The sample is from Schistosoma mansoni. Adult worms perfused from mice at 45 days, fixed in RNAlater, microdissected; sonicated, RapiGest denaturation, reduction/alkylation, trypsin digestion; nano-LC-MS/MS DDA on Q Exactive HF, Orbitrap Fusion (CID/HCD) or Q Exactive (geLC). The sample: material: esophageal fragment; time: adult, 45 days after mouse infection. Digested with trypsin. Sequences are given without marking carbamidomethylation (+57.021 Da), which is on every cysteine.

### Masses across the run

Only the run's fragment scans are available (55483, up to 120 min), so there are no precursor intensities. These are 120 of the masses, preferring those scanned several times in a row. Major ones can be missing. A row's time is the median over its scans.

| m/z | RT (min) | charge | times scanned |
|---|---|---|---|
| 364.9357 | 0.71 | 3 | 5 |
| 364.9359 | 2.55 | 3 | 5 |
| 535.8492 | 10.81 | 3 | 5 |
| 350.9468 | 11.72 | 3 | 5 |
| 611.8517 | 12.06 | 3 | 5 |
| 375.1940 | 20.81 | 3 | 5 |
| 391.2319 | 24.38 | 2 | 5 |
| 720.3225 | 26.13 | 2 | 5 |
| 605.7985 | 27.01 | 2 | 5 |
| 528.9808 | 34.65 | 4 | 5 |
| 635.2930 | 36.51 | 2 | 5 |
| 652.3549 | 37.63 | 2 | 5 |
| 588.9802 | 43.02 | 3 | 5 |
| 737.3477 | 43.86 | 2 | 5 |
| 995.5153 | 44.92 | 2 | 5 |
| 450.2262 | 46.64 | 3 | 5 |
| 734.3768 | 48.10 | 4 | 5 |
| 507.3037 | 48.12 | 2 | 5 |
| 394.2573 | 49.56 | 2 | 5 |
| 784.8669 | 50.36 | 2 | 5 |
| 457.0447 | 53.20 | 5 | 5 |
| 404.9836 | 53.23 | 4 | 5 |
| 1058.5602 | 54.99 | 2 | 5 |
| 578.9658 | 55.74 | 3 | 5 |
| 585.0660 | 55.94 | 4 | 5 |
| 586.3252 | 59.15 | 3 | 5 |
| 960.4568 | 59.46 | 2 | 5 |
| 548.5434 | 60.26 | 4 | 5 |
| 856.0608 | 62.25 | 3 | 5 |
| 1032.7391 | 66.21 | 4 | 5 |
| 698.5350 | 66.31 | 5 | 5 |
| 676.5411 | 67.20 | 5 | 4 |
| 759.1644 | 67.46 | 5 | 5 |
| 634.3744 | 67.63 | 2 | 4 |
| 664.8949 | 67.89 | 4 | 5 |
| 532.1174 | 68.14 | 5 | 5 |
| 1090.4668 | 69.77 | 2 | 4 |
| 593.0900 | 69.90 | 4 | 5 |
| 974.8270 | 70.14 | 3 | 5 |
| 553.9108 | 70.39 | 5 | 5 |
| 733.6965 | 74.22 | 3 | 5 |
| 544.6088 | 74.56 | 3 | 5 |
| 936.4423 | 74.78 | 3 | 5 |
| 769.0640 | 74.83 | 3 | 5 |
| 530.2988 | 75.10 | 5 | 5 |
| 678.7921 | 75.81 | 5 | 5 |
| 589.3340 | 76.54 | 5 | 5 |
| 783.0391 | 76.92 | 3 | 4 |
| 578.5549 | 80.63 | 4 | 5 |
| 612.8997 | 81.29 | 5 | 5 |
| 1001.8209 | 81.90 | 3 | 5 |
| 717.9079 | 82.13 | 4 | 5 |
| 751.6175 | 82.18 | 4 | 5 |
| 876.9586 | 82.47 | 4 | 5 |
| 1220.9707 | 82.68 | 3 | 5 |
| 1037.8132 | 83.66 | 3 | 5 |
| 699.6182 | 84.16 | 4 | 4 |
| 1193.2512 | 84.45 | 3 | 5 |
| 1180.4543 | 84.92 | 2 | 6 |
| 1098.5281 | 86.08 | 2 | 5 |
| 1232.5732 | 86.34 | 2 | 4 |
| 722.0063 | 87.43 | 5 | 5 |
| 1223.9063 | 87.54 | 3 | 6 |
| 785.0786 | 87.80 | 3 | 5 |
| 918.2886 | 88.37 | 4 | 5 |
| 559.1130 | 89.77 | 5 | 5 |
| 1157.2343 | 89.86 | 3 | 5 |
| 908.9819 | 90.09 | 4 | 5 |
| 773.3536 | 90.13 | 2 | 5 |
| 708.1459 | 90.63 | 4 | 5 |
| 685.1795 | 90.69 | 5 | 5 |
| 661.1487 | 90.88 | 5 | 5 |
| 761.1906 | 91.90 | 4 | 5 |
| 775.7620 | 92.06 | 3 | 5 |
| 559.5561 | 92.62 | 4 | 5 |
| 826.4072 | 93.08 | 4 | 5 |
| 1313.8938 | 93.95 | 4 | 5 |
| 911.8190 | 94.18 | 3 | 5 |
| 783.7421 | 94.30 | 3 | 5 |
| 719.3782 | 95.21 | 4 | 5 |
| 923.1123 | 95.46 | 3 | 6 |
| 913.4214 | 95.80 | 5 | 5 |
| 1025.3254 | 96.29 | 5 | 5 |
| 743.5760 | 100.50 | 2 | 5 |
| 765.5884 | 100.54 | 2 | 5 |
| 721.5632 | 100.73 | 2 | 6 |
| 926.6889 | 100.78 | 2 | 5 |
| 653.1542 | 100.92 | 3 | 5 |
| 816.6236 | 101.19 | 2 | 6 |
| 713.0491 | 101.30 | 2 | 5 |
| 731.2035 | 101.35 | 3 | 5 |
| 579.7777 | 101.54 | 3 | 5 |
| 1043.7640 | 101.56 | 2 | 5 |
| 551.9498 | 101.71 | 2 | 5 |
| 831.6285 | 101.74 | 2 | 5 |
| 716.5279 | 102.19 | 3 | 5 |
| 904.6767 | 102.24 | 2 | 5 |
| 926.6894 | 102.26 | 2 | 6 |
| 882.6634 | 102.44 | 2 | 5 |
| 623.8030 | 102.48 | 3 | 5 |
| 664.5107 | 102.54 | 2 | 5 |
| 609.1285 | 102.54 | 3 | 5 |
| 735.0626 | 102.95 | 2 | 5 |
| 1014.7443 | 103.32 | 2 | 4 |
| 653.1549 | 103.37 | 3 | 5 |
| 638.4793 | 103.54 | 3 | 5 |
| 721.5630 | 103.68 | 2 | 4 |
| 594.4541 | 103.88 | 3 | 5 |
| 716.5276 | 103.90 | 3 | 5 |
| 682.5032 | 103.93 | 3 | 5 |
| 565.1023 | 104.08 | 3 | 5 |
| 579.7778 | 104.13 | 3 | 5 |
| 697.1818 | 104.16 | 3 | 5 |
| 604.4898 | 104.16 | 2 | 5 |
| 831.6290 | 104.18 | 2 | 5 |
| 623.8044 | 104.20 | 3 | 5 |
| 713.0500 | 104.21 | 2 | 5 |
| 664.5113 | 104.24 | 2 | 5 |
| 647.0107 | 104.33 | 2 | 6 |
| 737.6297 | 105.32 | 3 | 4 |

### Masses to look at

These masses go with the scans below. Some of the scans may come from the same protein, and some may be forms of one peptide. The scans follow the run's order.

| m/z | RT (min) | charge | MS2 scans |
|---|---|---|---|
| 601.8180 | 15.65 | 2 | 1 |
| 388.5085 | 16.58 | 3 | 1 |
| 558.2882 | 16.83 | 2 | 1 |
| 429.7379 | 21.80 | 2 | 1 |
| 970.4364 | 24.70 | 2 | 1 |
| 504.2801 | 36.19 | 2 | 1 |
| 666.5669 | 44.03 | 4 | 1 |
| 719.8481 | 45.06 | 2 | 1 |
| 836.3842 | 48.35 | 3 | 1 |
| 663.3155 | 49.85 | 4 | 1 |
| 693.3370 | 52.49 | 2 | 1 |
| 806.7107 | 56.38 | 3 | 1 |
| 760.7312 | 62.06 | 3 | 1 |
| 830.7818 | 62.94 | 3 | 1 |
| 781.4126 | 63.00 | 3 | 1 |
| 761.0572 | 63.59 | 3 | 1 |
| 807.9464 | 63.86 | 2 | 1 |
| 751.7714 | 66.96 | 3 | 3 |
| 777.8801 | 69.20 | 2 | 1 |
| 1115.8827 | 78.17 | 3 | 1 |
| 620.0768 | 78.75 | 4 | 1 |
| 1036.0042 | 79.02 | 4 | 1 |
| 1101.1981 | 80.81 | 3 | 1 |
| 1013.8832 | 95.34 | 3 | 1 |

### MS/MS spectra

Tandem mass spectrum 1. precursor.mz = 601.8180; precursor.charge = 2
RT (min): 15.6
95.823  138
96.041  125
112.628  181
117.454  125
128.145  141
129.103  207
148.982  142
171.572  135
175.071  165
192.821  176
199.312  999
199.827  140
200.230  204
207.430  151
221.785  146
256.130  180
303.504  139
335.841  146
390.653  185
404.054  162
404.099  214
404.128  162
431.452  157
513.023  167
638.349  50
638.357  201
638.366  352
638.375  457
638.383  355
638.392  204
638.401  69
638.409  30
Call: SSVYQPTHKR
Certainty: 0.60
Lower-ranked matches: none in contention
Source protein: phospholipase A2 (A0A5K4FAR8), if the peptide is right
Matched peaks: b2 (175.071); b3-H2O (256.130); y5 (638.375)

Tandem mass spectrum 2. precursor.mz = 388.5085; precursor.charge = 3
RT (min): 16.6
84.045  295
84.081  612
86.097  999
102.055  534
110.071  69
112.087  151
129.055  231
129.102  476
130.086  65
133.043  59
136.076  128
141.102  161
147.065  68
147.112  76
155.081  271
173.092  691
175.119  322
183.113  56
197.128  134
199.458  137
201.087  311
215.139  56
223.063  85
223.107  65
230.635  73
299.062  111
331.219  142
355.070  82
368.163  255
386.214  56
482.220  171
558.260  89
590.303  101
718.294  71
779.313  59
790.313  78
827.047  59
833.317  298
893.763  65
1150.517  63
Call: AEIDCDERR
Certainty: 0.99
Lower-ranked matches: none in contention
Source protein: Filamin-related (A0A5K4F659)
Matched peaks: immonium E-H2O (84.045); immonium L/I (86.097); immonium E (102.055); immonium R-NH3 (112.087); immonium C(cam) (133.043); a2 (173.092); y1 (175.119); b2 (201.087); y3^2+ (230.635); y2 (331.219); y5^2+ (368.163); y7^2+ (482.220); y4-NH3 (558.260); y5-NH3 (718.294); y6-NH3 (833.317)

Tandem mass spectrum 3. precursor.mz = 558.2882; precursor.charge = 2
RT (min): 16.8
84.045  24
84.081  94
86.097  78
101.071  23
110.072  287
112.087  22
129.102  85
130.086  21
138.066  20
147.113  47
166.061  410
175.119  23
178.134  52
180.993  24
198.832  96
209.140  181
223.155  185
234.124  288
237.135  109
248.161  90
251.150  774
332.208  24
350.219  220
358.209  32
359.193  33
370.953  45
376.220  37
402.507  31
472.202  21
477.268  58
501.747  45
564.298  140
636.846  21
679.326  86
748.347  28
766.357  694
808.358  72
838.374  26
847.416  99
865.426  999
Call: IHVSDSTQTK
Certainty: 0.99
Lower-ranked matches: none in contention
Source protein: Filamin-related (A0A5K4F659)
Matched peaks: immonium Q-NH3 (84.045); immonium K-NH3 (84.081); immonium L/I (86.097); immonium Q (101.071); immonium H (110.072); y1-H2O (129.102); y1-NH3 (130.086); y1 (147.113); internal HV-CO (209.140); a2 (223.155); internal HV (237.135); y2 (248.161); b2 (251.150); b3-H2O (332.208); b3 (350.219); y3-H2O (358.209); y3-NH3 (359.193); y3 (376.220); y4 (477.268); y9^2+ (501.747); y5 (564.298); y6 (679.326); y7-H2O (748.347); y7 (766.357); y8-H2O (847.416); y8 (865.426)

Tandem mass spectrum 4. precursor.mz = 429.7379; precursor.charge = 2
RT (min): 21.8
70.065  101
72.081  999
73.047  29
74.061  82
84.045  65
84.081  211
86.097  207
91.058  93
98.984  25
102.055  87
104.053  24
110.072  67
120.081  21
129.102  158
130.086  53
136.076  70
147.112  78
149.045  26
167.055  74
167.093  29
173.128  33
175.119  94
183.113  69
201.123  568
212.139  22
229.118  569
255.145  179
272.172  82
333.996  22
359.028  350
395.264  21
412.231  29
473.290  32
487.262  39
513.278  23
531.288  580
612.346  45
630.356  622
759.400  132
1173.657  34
Call: VEVTGTPR
Certainty: 0.99
Lower-ranked matches: none in contention
Source protein: Filamin-related (A0A5K4F659)
Matched peaks: immonium P (70.065); immonium V (72.081); immonium T (74.061); immonium E-H2O (84.045); immonium E (102.055); y1 (175.119); a2 (201.123); b2 (229.118); y2-NH3 (255.145); y2 (272.172); y4-H2O (412.231); y5-H2O (513.278); y5 (531.288); y6-H2O (612.346); y6 (630.356); y7 (759.400)

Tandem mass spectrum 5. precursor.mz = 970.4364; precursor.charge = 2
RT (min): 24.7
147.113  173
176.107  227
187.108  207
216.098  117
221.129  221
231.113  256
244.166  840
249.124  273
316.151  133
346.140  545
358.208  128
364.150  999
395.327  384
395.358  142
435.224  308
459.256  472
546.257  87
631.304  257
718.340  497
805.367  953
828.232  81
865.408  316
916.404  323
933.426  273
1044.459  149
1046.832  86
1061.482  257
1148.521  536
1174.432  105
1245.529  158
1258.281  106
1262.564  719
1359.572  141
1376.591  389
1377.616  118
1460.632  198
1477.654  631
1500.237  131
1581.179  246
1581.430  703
Call: FTDVTNNSQQSSGDTNPK
Certainty: 0.99
Lower-ranked matches: none in contention
Source protein: phospholipase A2 (A0A5K4FAR8)
Matched peaks: y1 (147.113); internal TN (216.098); a2 (221.129); b2-H2O (231.113); y2 (244.166); b2 (249.124); internal TDV (316.151); b3-H2O (346.140); y3 (358.208); b3 (364.150); y4 (459.256); b5-H2O (546.257); y6 (631.304); y7 (718.340); y8 (805.367); y9-NH3 (916.404); y9 (933.426); y10-NH3 (1044.459); y10 (1061.482); y11 (1148.521); y12-NH3 (1245.529); y12 (1262.564); y13-NH3 (1359.572); y13 (1376.591); y14-NH3 (1460.632); y14 (1477.654)

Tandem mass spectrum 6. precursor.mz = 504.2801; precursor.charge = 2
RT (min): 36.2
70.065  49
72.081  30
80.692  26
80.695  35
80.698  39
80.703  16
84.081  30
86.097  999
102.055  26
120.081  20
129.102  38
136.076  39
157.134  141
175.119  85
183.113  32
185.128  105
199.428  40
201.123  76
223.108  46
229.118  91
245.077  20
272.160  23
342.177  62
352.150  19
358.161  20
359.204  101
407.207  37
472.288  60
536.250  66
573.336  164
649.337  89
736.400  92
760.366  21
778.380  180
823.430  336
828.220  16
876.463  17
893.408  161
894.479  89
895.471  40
Call: IASYTLPSR
Certainty: 0.99
Lower-ranked matches: none in contention
Source protein: Filamin-related (A0A5K4F659)
Matched peaks: immonium P (70.065); immonium L/I (86.097); immonium Y (136.076); a2 (157.134); y1 (175.119); b2 (185.128); b3 (272.160); y3-NH3 (342.177); internal SYT (352.150); y3 (359.204); y4 (472.288); y5 (573.336); y6 (736.400); y7 (823.430); y8-H2O (876.463)
Another precursor seems to contribute: IDELETMR [z=2] - b2 (229.118); b3 (358.161); y3 (407.207); y4 (536.250); y5 (649.337); y6 (778.380); y7 (893.408)

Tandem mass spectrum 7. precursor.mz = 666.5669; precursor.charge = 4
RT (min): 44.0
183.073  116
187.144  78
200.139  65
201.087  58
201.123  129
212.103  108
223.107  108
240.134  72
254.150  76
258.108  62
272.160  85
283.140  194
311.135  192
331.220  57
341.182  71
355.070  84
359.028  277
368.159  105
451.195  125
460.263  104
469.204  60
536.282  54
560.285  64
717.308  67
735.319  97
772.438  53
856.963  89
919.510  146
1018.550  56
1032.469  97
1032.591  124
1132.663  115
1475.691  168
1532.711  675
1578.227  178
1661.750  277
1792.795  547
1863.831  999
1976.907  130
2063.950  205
Call: EAGAGTLSIAMEGPSKAEIDCDERR
Certainty: 0.99
Lower-ranked matches: none in contention
Source protein: Filamin-related (A0A5K4F659)
Matched peaks: internal KA (200.139); b2 (201.087); internal LS (201.123); internal GTL-H2O (254.150); b3 (258.108); internal GTL (272.160); b4-H2O (311.135); y2 (331.220); y5^2+ (368.159); y3 (460.263); b6-H2O (469.204); y5-H2O (717.308); y5 (735.319); y18^2+ (1032.469); y12 (1475.691); y13 (1532.711); y14 (1661.750); y15 (1792.795); y16 (1863.831); y17 (1976.907); y18 (2063.950)

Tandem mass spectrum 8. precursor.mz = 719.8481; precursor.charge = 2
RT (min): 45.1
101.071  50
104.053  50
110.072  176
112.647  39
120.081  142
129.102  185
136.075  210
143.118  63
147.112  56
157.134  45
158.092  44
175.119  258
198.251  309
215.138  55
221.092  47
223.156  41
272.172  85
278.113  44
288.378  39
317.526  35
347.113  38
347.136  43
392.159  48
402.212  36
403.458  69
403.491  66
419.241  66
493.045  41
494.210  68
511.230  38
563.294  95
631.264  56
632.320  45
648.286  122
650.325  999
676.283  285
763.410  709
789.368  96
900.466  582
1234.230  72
Call: YGGNFHISGSPFR
Certainty: 0.99
Lower-ranked matches: none in contention
Source protein: Filamin-related (A0A5K4F659)
Matched peaks: immonium H (110.072); immonium F (120.081); immonium Y (136.075); y1-NH3 (158.092); y1 (175.119); b2 (221.092); b3 (278.113); b4 (392.159); y3-NH3 (402.212); y3 (419.241); y5 (563.294); y6-H2O (632.320); a6 (648.286); y6 (650.325); b6 (676.283); y7 (763.410); b7 (789.368); y8 (900.466)

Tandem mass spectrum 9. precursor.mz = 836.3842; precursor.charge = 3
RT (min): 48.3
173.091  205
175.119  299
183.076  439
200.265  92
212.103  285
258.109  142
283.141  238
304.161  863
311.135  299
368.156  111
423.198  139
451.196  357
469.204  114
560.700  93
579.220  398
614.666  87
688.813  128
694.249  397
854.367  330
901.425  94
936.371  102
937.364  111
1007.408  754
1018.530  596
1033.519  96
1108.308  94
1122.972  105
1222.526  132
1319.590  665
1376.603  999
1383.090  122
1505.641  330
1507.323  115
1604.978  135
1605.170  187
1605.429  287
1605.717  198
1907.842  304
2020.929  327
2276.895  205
Against scan 7, this peptide measures about 156.11 Da lighter. The peaks in common include that scan's b3. Shifted by that mass: that scan's y3 to 304.161 (y2 here), y5 to 579.220 (y4 here), y12 to 1319.590 (y11 here), y13 to 1376.603 (y12 here), y14 to 1505.641 (y13 here).
Call: EAGAGTLSIAMEGPSKAEIDCDER
Certainty: 0.99
Lower-ranked matches: none in contention
Source protein: Filamin-related (A0A5K4F659)
Matched peaks: a2 (173.091); y1 (175.119); b2-H2O (183.076); b3 (258.109); y2 (304.161); b4-H2O (311.135); b5-H2O (368.156); b6-H2O (469.204); y4 (579.220); y12^2+ (688.813); y5 (694.249); y15^2+ (854.367); y7 (936.371); y8 (1007.408); y10 (1222.526); y11 (1319.590); y12 (1376.603); y13 (1505.641); y17 (1907.842); y18 (2020.929)

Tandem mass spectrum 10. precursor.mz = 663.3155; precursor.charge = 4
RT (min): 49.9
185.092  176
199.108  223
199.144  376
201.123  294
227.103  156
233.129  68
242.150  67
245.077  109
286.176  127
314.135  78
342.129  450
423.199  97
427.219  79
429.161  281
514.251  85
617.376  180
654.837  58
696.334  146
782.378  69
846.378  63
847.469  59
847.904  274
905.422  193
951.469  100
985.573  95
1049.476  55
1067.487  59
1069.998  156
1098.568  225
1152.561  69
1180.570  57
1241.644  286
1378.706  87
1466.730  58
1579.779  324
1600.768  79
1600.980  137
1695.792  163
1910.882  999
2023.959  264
Call: VVSPEDITDDNSHSSMYRPVVFR
Certainty: 0.90
Lower-ranked matches: none in contention
Source protein: Filamin-related (A0A5K4F659)
Matched peaks: internal SP (185.092); internal PE-CO (199.108); b2 (199.144); internal PE (227.103); internal ED (245.077); b3 (286.176); internal SPE (314.135); internal PED (342.129); internal SPED (429.161); y5 (617.376); y14^2+ (847.904); y15^2+ (905.422); y18^2+ (1069.998); y10 (1241.644); y11 (1378.706); y13 (1579.779); y16 (1910.882); y17 (2023.959)

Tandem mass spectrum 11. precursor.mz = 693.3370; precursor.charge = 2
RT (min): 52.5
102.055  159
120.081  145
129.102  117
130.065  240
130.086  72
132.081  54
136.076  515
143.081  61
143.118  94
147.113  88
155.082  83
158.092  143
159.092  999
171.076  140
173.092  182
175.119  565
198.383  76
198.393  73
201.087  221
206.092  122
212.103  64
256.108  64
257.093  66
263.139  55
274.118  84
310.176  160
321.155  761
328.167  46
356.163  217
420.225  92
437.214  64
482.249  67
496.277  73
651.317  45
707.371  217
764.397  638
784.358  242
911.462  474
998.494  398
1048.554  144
Call: AEWSFGPNSVYK at M+1
Certainty: 0.90
Lower-ranked matches: none in contention
Source protein: Filamin-related (A0A5K4F659)
Matched peaks: immonium E (102.055); immonium F (120.081); y1-H2O (129.102); y1-NH3 (130.086); immonium Y (136.076); y1 (147.113); internal GP (155.082); immonium W (159.092); a2 (173.092); b2 (201.087); internal PN (212.103); internal WS-H2O (256.108); internal VY (263.139); internal WS (274.118); y2 (310.176); y4 (496.277); y6 (707.371); y7 (764.397); y8 (911.462); y9 (998.494)

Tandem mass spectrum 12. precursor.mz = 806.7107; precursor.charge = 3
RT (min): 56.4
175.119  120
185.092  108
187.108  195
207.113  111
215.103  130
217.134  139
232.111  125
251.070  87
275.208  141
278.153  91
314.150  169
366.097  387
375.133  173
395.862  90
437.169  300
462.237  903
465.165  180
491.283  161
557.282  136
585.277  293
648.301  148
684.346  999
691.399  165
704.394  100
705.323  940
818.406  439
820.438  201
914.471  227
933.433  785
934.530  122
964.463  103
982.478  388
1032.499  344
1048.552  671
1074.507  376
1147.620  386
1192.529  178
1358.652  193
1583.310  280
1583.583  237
Call: YANVHVPNSPFCVDIGGEPSMK
Certainty: 0.99
Lower-ranked matches: none in contention
Source protein: Filamin-related (A0A5K4F659)
Matched peaks: internal SP (185.092); internal VD-CO (187.108); a2 (207.113); internal VD (215.103); y2 (278.153); internal CVD (375.133); y4 (462.237); a5 (557.282); b5 (585.277); y6 (648.301); b6 (684.346); y7 (705.323); y8 (818.406); y9 (933.433); b9-H2O (964.463); b9 (982.478); y10 (1032.499); y11 (1192.529)

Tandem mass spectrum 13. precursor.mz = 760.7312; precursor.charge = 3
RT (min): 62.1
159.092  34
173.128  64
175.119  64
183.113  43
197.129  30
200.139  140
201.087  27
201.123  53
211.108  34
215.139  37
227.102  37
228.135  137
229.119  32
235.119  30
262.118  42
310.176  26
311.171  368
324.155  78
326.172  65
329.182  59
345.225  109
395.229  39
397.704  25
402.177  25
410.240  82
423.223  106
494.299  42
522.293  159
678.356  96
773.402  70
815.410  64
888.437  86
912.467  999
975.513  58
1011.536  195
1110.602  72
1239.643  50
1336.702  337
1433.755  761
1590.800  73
Call: NLTVFNGTPPEVVPHFADVAR
Certainty: 0.99
Lower-ranked matches: none in contention
Source protein: phospholipase A2 (A0A5K4FAR8)
Matched peaks: internal TV-CO (173.128); y1 (175.119); internal TV-H2O (183.113); internal VP (197.129); a2 (200.139); internal TV (201.123); b2-NH3 (211.108); internal LT (215.139); internal PE (227.102); b2 (228.135); internal EV (229.119); internal PH (235.119); internal FN (262.118); b3-H2O (311.171); internal PPE (324.155); internal PEV (326.172); b3 (329.182); y3 (345.225); b4-H2O (410.240); internal PPEV (423.223); internal PPEVV (522.293); y6 (678.356); y7 (815.410); y8 (912.467); y9 (1011.536); y10 (1110.602); y11 (1239.643); y12 (1336.702); y13 (1433.755)

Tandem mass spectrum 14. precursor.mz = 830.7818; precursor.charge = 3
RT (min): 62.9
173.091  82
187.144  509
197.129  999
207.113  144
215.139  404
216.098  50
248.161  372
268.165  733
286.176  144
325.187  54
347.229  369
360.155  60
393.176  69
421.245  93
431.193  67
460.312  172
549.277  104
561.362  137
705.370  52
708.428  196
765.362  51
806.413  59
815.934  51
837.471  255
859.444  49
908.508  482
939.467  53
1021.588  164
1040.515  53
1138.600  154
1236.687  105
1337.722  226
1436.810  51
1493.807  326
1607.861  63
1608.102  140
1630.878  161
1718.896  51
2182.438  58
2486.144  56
Call: ITAYGPGLSHGVTSQLAEFTIVTK
Certainty: 0.99
Lower-ranked matches: none in contention
Source protein: Filamin-related (A0A5K4F659)
Matched peaks: internal TA (173.091); a2 (187.144); b2-H2O (197.129); b2 (215.139); internal SQ (216.098); y2 (248.161); b3-H2O (268.165); b3 (286.176); internal GPGL (325.187); y3 (347.229); internal TAYG (393.176); y4 (460.312); internal PGLSHG (549.277); y5 (561.362); y6 (708.428); y15^2+ (815.934); y7 (837.471); y8 (908.508); y9 (1021.588); y22^2+ (1138.600); y11 (1236.687); y12 (1337.722); y13 (1436.810); y14 (1493.807); y15 (1630.878)

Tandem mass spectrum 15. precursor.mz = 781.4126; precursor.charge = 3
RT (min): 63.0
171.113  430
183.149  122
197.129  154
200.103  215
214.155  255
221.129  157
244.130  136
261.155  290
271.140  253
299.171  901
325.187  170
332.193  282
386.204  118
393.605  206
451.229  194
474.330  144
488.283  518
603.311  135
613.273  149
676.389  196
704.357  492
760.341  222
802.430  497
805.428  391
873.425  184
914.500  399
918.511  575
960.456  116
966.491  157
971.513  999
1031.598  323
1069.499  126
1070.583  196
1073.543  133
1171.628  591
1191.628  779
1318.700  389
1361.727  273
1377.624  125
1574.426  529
Call: GIQISGSPFHFTVGPITDGVANK
Certainty: 0.99
Lower-ranked matches: none in contention
Source protein: Filamin-related (A0A5K4F659)
Matched peaks: b2 (171.113); y2-NH3 (244.130); y2 (261.155); b3 (299.171); y3 (332.193); internal QISG (386.204); y5 (488.283); y6 (603.311); y7 (704.357); y9 (914.500); y10 (971.513); y11 (1070.583); y12 (1171.628); y13 (1318.700)

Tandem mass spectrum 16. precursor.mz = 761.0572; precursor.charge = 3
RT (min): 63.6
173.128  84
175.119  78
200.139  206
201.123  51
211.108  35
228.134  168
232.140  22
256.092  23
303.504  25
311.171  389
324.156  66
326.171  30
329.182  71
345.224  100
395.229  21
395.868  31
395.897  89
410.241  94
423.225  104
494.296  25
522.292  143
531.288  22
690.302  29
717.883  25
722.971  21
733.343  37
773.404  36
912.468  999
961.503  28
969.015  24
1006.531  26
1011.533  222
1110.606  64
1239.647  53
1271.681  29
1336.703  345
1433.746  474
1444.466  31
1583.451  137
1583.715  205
Compared with scan 13, this peptide measures about 0.98 Da heavier. The peaks in common include scan 13's y1, y3, y8, y9, y10, y11, y12 and y13.
Call: NLTVFN(deam)GTPPEVVPHFADVAR
Certainty: 0.90
Lower-ranked matches: none in contention
Source protein: phospholipase A2 (A0A5K4FAR8)
Matched peaks: internal TV-CO (173.128); y1 (175.119); a2 (200.139); internal TV (201.123); b2-NH3 (211.108); b2 (228.134); b3-H2O (311.171); internal PPE (324.156); internal PEV (326.171); b3 (329.182); y3 (345.224); b4-H2O (410.241); internal PPEV (423.225); internal PPEVV (522.292); y5 (531.288); y8 (912.468); y9 (1011.533); y10 (1110.606); y11 (1239.647); y12 (1336.703); y13 (1433.746)

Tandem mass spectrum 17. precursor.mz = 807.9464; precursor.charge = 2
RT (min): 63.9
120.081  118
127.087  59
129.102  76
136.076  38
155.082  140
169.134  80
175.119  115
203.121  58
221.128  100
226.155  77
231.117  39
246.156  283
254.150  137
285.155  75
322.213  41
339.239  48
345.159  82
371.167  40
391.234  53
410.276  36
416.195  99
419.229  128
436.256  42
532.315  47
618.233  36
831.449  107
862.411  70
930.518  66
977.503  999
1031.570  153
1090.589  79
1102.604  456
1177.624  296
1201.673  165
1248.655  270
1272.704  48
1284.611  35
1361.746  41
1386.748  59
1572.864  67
Call: GPVLASLPATFTVDAR
Certainty: 0.99
Lower-ranked matches: none in contention
Source protein: Filamin-related (A0A5K4F659)
Matched peaks: immonium F (120.081); a2 (127.087); b2 (155.082); y1 (175.119); a3 (226.155); y2 (246.156); b3 (254.150); y9 (977.503); y10 (1090.589); y11 (1177.624); y12 (1248.655); y13 (1361.746)

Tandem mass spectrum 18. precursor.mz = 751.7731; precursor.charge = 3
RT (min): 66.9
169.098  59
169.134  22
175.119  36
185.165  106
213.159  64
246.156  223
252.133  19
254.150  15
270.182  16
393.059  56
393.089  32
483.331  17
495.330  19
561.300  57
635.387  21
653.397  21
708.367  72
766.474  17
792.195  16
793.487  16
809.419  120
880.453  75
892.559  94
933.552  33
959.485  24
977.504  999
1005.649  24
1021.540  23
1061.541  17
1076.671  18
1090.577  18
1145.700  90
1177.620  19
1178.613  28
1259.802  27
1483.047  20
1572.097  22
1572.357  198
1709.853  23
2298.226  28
Relative to scan 17, this peptide measures about 638.42 Da heavier. Shared peaks include scan 17's y1, y2, y9, y10 and y11. Moved by the same mass: scan 17's b2 to 793.487 (b9 here), b3 to 892.559 (b10 here).
Call: VLGAGIKGPVLASLPATFTVDAR
Certainty: 0.99
Lower-ranked matches: none in contention
Source protein: Filamin-related (A0A5K4F659)
Matched peaks: internal PA (169.098); y1 (175.119); a2 (185.165); b2 (213.159); y2 (246.156); internal GPV (254.150); b3 (270.182); y5 (561.300); y6 (708.367); b9 (793.487); y7 (809.419); y8 (880.453); b10 (892.559); y9-H2O (959.485); y9 (977.504); b11 (1005.649); b12 (1076.671); y10 (1090.577); b13-H2O (1145.700); y11 (1177.620)

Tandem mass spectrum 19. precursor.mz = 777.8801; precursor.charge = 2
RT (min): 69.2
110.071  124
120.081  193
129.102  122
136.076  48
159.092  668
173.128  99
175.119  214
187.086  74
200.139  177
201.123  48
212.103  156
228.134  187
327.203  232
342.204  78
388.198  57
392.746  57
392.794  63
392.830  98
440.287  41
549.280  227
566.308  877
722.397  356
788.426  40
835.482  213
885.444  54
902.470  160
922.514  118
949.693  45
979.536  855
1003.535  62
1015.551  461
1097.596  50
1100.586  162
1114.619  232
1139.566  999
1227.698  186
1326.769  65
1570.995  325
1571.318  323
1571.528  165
Call: ASAWCGSLGVPFFR
Certainty: 0.99
Lower-ranked matches: none in contention
Source protein: phospholipase A2 (A0A5K4FAR8)
Matched peaks: immonium F (120.081); immonium W (159.092); internal SL-CO (173.128); y1 (175.119); internal SL (201.123); b3-H2O (212.103); y4-NH3 (549.280); y4 (566.308); y6 (722.397); y7 (835.482); y8 (922.514); y9 (979.536); y10 (1139.566)

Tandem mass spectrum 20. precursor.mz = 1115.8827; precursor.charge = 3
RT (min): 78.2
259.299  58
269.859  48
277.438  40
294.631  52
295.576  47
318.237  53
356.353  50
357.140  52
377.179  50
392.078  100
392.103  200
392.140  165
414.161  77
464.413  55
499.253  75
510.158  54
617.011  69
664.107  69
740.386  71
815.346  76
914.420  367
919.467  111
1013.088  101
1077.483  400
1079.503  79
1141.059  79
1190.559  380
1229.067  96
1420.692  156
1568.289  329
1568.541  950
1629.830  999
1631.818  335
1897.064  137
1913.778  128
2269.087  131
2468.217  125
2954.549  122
Call: VANHFDMVYLPGSDGIPINGETVYAYSLFR
Certainty: 0.60
Lower-ranked matches: none in contention
Source protein: phospholipase A2 (A0A5K4FAR8), if the peptide is right
Matched peaks: internal PGSD (357.140); internal PGSDG (414.161); b7 (815.346); b8 (914.420); y7 (919.467); b9 (1077.483); b10 (1190.559); y14 (1629.830)

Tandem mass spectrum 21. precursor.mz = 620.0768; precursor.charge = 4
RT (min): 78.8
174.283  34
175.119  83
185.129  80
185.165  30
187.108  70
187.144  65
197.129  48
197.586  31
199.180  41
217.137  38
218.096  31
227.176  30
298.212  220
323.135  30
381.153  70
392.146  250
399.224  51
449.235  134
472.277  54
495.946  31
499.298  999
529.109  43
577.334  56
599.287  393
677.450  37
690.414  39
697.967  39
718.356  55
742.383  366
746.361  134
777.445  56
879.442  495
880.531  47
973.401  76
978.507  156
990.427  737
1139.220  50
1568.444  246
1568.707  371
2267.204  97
Call: VRDNNFEDVLALLVHGADPNLR
Certainty: 0.90
Lower-ranked matches: none in contention
Source protein: phospholipase A2 (A0A5K4FAR8)
Matched peaks: y1 (175.119); internal LA (185.129); internal LL-CO (199.180); internal LL (227.176); internal LAL (298.212); internal HGAD (381.153); internal FED (392.146); internal DVLA (399.224); y4 (499.298); b5 (599.287); y7 (742.383); b6 (746.361); y8 (879.442); b8-NH3 (973.401); y9 (978.507); b8 (990.427)

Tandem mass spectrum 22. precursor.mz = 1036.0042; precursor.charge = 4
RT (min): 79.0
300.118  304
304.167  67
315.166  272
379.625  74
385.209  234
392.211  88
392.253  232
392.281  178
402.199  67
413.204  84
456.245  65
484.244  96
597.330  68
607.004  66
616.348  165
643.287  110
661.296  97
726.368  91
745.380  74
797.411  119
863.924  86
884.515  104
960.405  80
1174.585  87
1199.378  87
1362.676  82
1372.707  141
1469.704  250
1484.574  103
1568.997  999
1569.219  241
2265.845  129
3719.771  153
Call: SQVSMGAPSDIALEAVDEDIATLTASVHSASGREEPCVLK
Certainty: 0.60
Lower-ranked matches: none in contention
Source protein: Filamin-related (A0A5K4F659), if the peptide is right
Matched peaks: internal PSD (300.118); b3 (315.166); internal ALEA (385.209); b4 (402.199); internal PSDI (413.204); y5 (616.348); b7-H2O (643.287); b7 (661.296); y13-H2O^2+ (726.368); y6 (745.380); y16^2+ (863.924); b10 (960.405); y10 (1174.585); y13 (1469.704)

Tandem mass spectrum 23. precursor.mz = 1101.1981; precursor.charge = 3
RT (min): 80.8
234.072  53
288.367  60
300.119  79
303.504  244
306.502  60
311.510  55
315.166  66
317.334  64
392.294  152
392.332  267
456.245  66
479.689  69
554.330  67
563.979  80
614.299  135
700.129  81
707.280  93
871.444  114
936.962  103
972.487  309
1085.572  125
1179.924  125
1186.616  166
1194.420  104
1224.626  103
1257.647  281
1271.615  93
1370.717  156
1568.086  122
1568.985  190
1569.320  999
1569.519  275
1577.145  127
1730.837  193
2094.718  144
Call: SQVSM(ox)GAPSDIALEAVDEDIATLTASVHSASGR
Certainty: 0.90
Lower-ranked matches: none in contention
Source protein: Filamin-related (A0A5K4F659)
Matched peaks: internal PSD (300.119); b3 (315.166); y6 (614.299); y9 (871.444); y10 (972.487); y11 (1085.572); y12 (1186.616); y13 (1257.647); y14 (1370.717)

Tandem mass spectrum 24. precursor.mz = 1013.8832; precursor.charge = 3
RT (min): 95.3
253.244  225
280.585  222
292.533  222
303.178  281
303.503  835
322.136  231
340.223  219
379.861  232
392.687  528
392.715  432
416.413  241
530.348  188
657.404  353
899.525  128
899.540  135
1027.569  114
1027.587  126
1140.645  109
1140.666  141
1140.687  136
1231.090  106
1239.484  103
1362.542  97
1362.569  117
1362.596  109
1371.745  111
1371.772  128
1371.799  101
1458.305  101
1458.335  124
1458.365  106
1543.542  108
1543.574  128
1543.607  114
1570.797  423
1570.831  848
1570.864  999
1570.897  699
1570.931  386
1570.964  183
Call: FLDGGLISNNPTLDVLTEIQELQLLQR
Certainty: 0.60
Lower-ranked matches: none in contention
Source protein: phospholipase A2 (A0A5K4FAR8), if the peptide is right
Matched peaks: y2 (303.178); y5 (657.404); y7 (899.525); y8 (1027.587); y9 (1140.666)

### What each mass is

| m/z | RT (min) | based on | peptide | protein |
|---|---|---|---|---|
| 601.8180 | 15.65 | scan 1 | SSVYQPTHKR (uncertain) | phospholipase A2 (A0A5K4FAR8), if the peptide is right |
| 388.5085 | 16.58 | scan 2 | AEIDCDERR | Filamin-related (A0A5K4F659) |
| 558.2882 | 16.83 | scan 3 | IHVSDSTQTK | Filamin-related (A0A5K4F659) |
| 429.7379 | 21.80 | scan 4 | VEVTGTPR | Filamin-related (A0A5K4F659) |
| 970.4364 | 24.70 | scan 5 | FTDVTNNSQQSSGDTNPK | phospholipase A2 (A0A5K4FAR8) |
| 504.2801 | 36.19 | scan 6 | IASYTLPSR | Filamin-related (A0A5K4F659) |
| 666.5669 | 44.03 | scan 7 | EAGAGTLSIAMEGPSKAEIDCDERR | Filamin-related (A0A5K4F659) |
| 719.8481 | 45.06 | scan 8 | YGGNFHISGSPFR | Filamin-related (A0A5K4F659) |
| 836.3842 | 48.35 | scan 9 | EAGAGTLSIAMEGPSKAEIDCDER | Filamin-related (A0A5K4F659) |
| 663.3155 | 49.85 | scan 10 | VVSPEDITDDNSHSSMYRPVVFR | Filamin-related (A0A5K4F659) |
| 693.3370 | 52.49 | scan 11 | AEWSFGPNSVYK at M+1 | Filamin-related (A0A5K4F659) |
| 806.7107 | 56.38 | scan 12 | YANVHVPNSPFCVDIGGEPSMK | Filamin-related (A0A5K4F659) |
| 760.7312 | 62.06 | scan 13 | NLTVFNGTPPEVVPHFADVAR | phospholipase A2 (A0A5K4FAR8) |
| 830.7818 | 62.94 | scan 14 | ITAYGPGLSHGVTSQLAEFTIVTK | Filamin-related (A0A5K4F659) |
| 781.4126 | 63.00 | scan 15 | GIQISGSPFHFTVGPITDGVANK | Filamin-related (A0A5K4F659) |
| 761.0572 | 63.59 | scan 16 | NLTVFN(deam)GTPPEVVPHFADVAR | phospholipase A2 (A0A5K4FAR8) |
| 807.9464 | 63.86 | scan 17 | GPVLASLPATFTVDAR | Filamin-related (A0A5K4F659) |
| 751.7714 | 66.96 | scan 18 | VLGAGIKGPVLASLPATFTVDAR | Filamin-related (A0A5K4F659) |
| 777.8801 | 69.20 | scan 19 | ASAWCGSLGVPFFR | phospholipase A2 (A0A5K4FAR8) |
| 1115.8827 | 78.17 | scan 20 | VANHFDMVYLPGSDGIPINGETVYAYSLFR (uncertain) | phospholipase A2 (A0A5K4FAR8), if the peptide is right |
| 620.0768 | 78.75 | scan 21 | VRDNNFEDVLALLVHGADPNLR | phospholipase A2 (A0A5K4FAR8) |
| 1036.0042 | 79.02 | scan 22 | SQVSMGAPSDIALEAVDEDIATLTASVHSASGREEPCVLK (uncertain) | Filamin-related (A0A5K4F659), if the peptide is right |
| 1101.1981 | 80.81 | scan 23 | SQVSM(ox)GAPSDIALEAVDEDIATLTASVHSASGR | Filamin-related (A0A5K4F659) |
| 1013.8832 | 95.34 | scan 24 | FLDGGLISNNPTLDVLTEIQELQLLQR (uncertain) | phospholipase A2 (A0A5K4FAR8), if the peptide is right |

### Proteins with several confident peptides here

- Scans 2, 3, 4, 6, 7, 8, 9, 10, 11, 12, 14, 15, 17, 18 and 23: 15 peptides of Filamin-related (A0A5K4F659). These scans cover residues 1587-1609, 1799-1821, 1907-1930, 1999-2031, 2158-2179, 2258-2280, 2305-2329, 2363-2372, 2374-2382, 2470-2481 and 2571-2591 of its 2723 residues. Scan 22 may belong here too.
- Scans 5, 13, 16, 19 and 21: 4 peptides of phospholipase A2 (A0A5K4FAR8). These scans cover residues 340-361, 455-475, 598-615 and 1071-1084 of its 1129 residues. Scans 1, 20 and 24 may belong here too.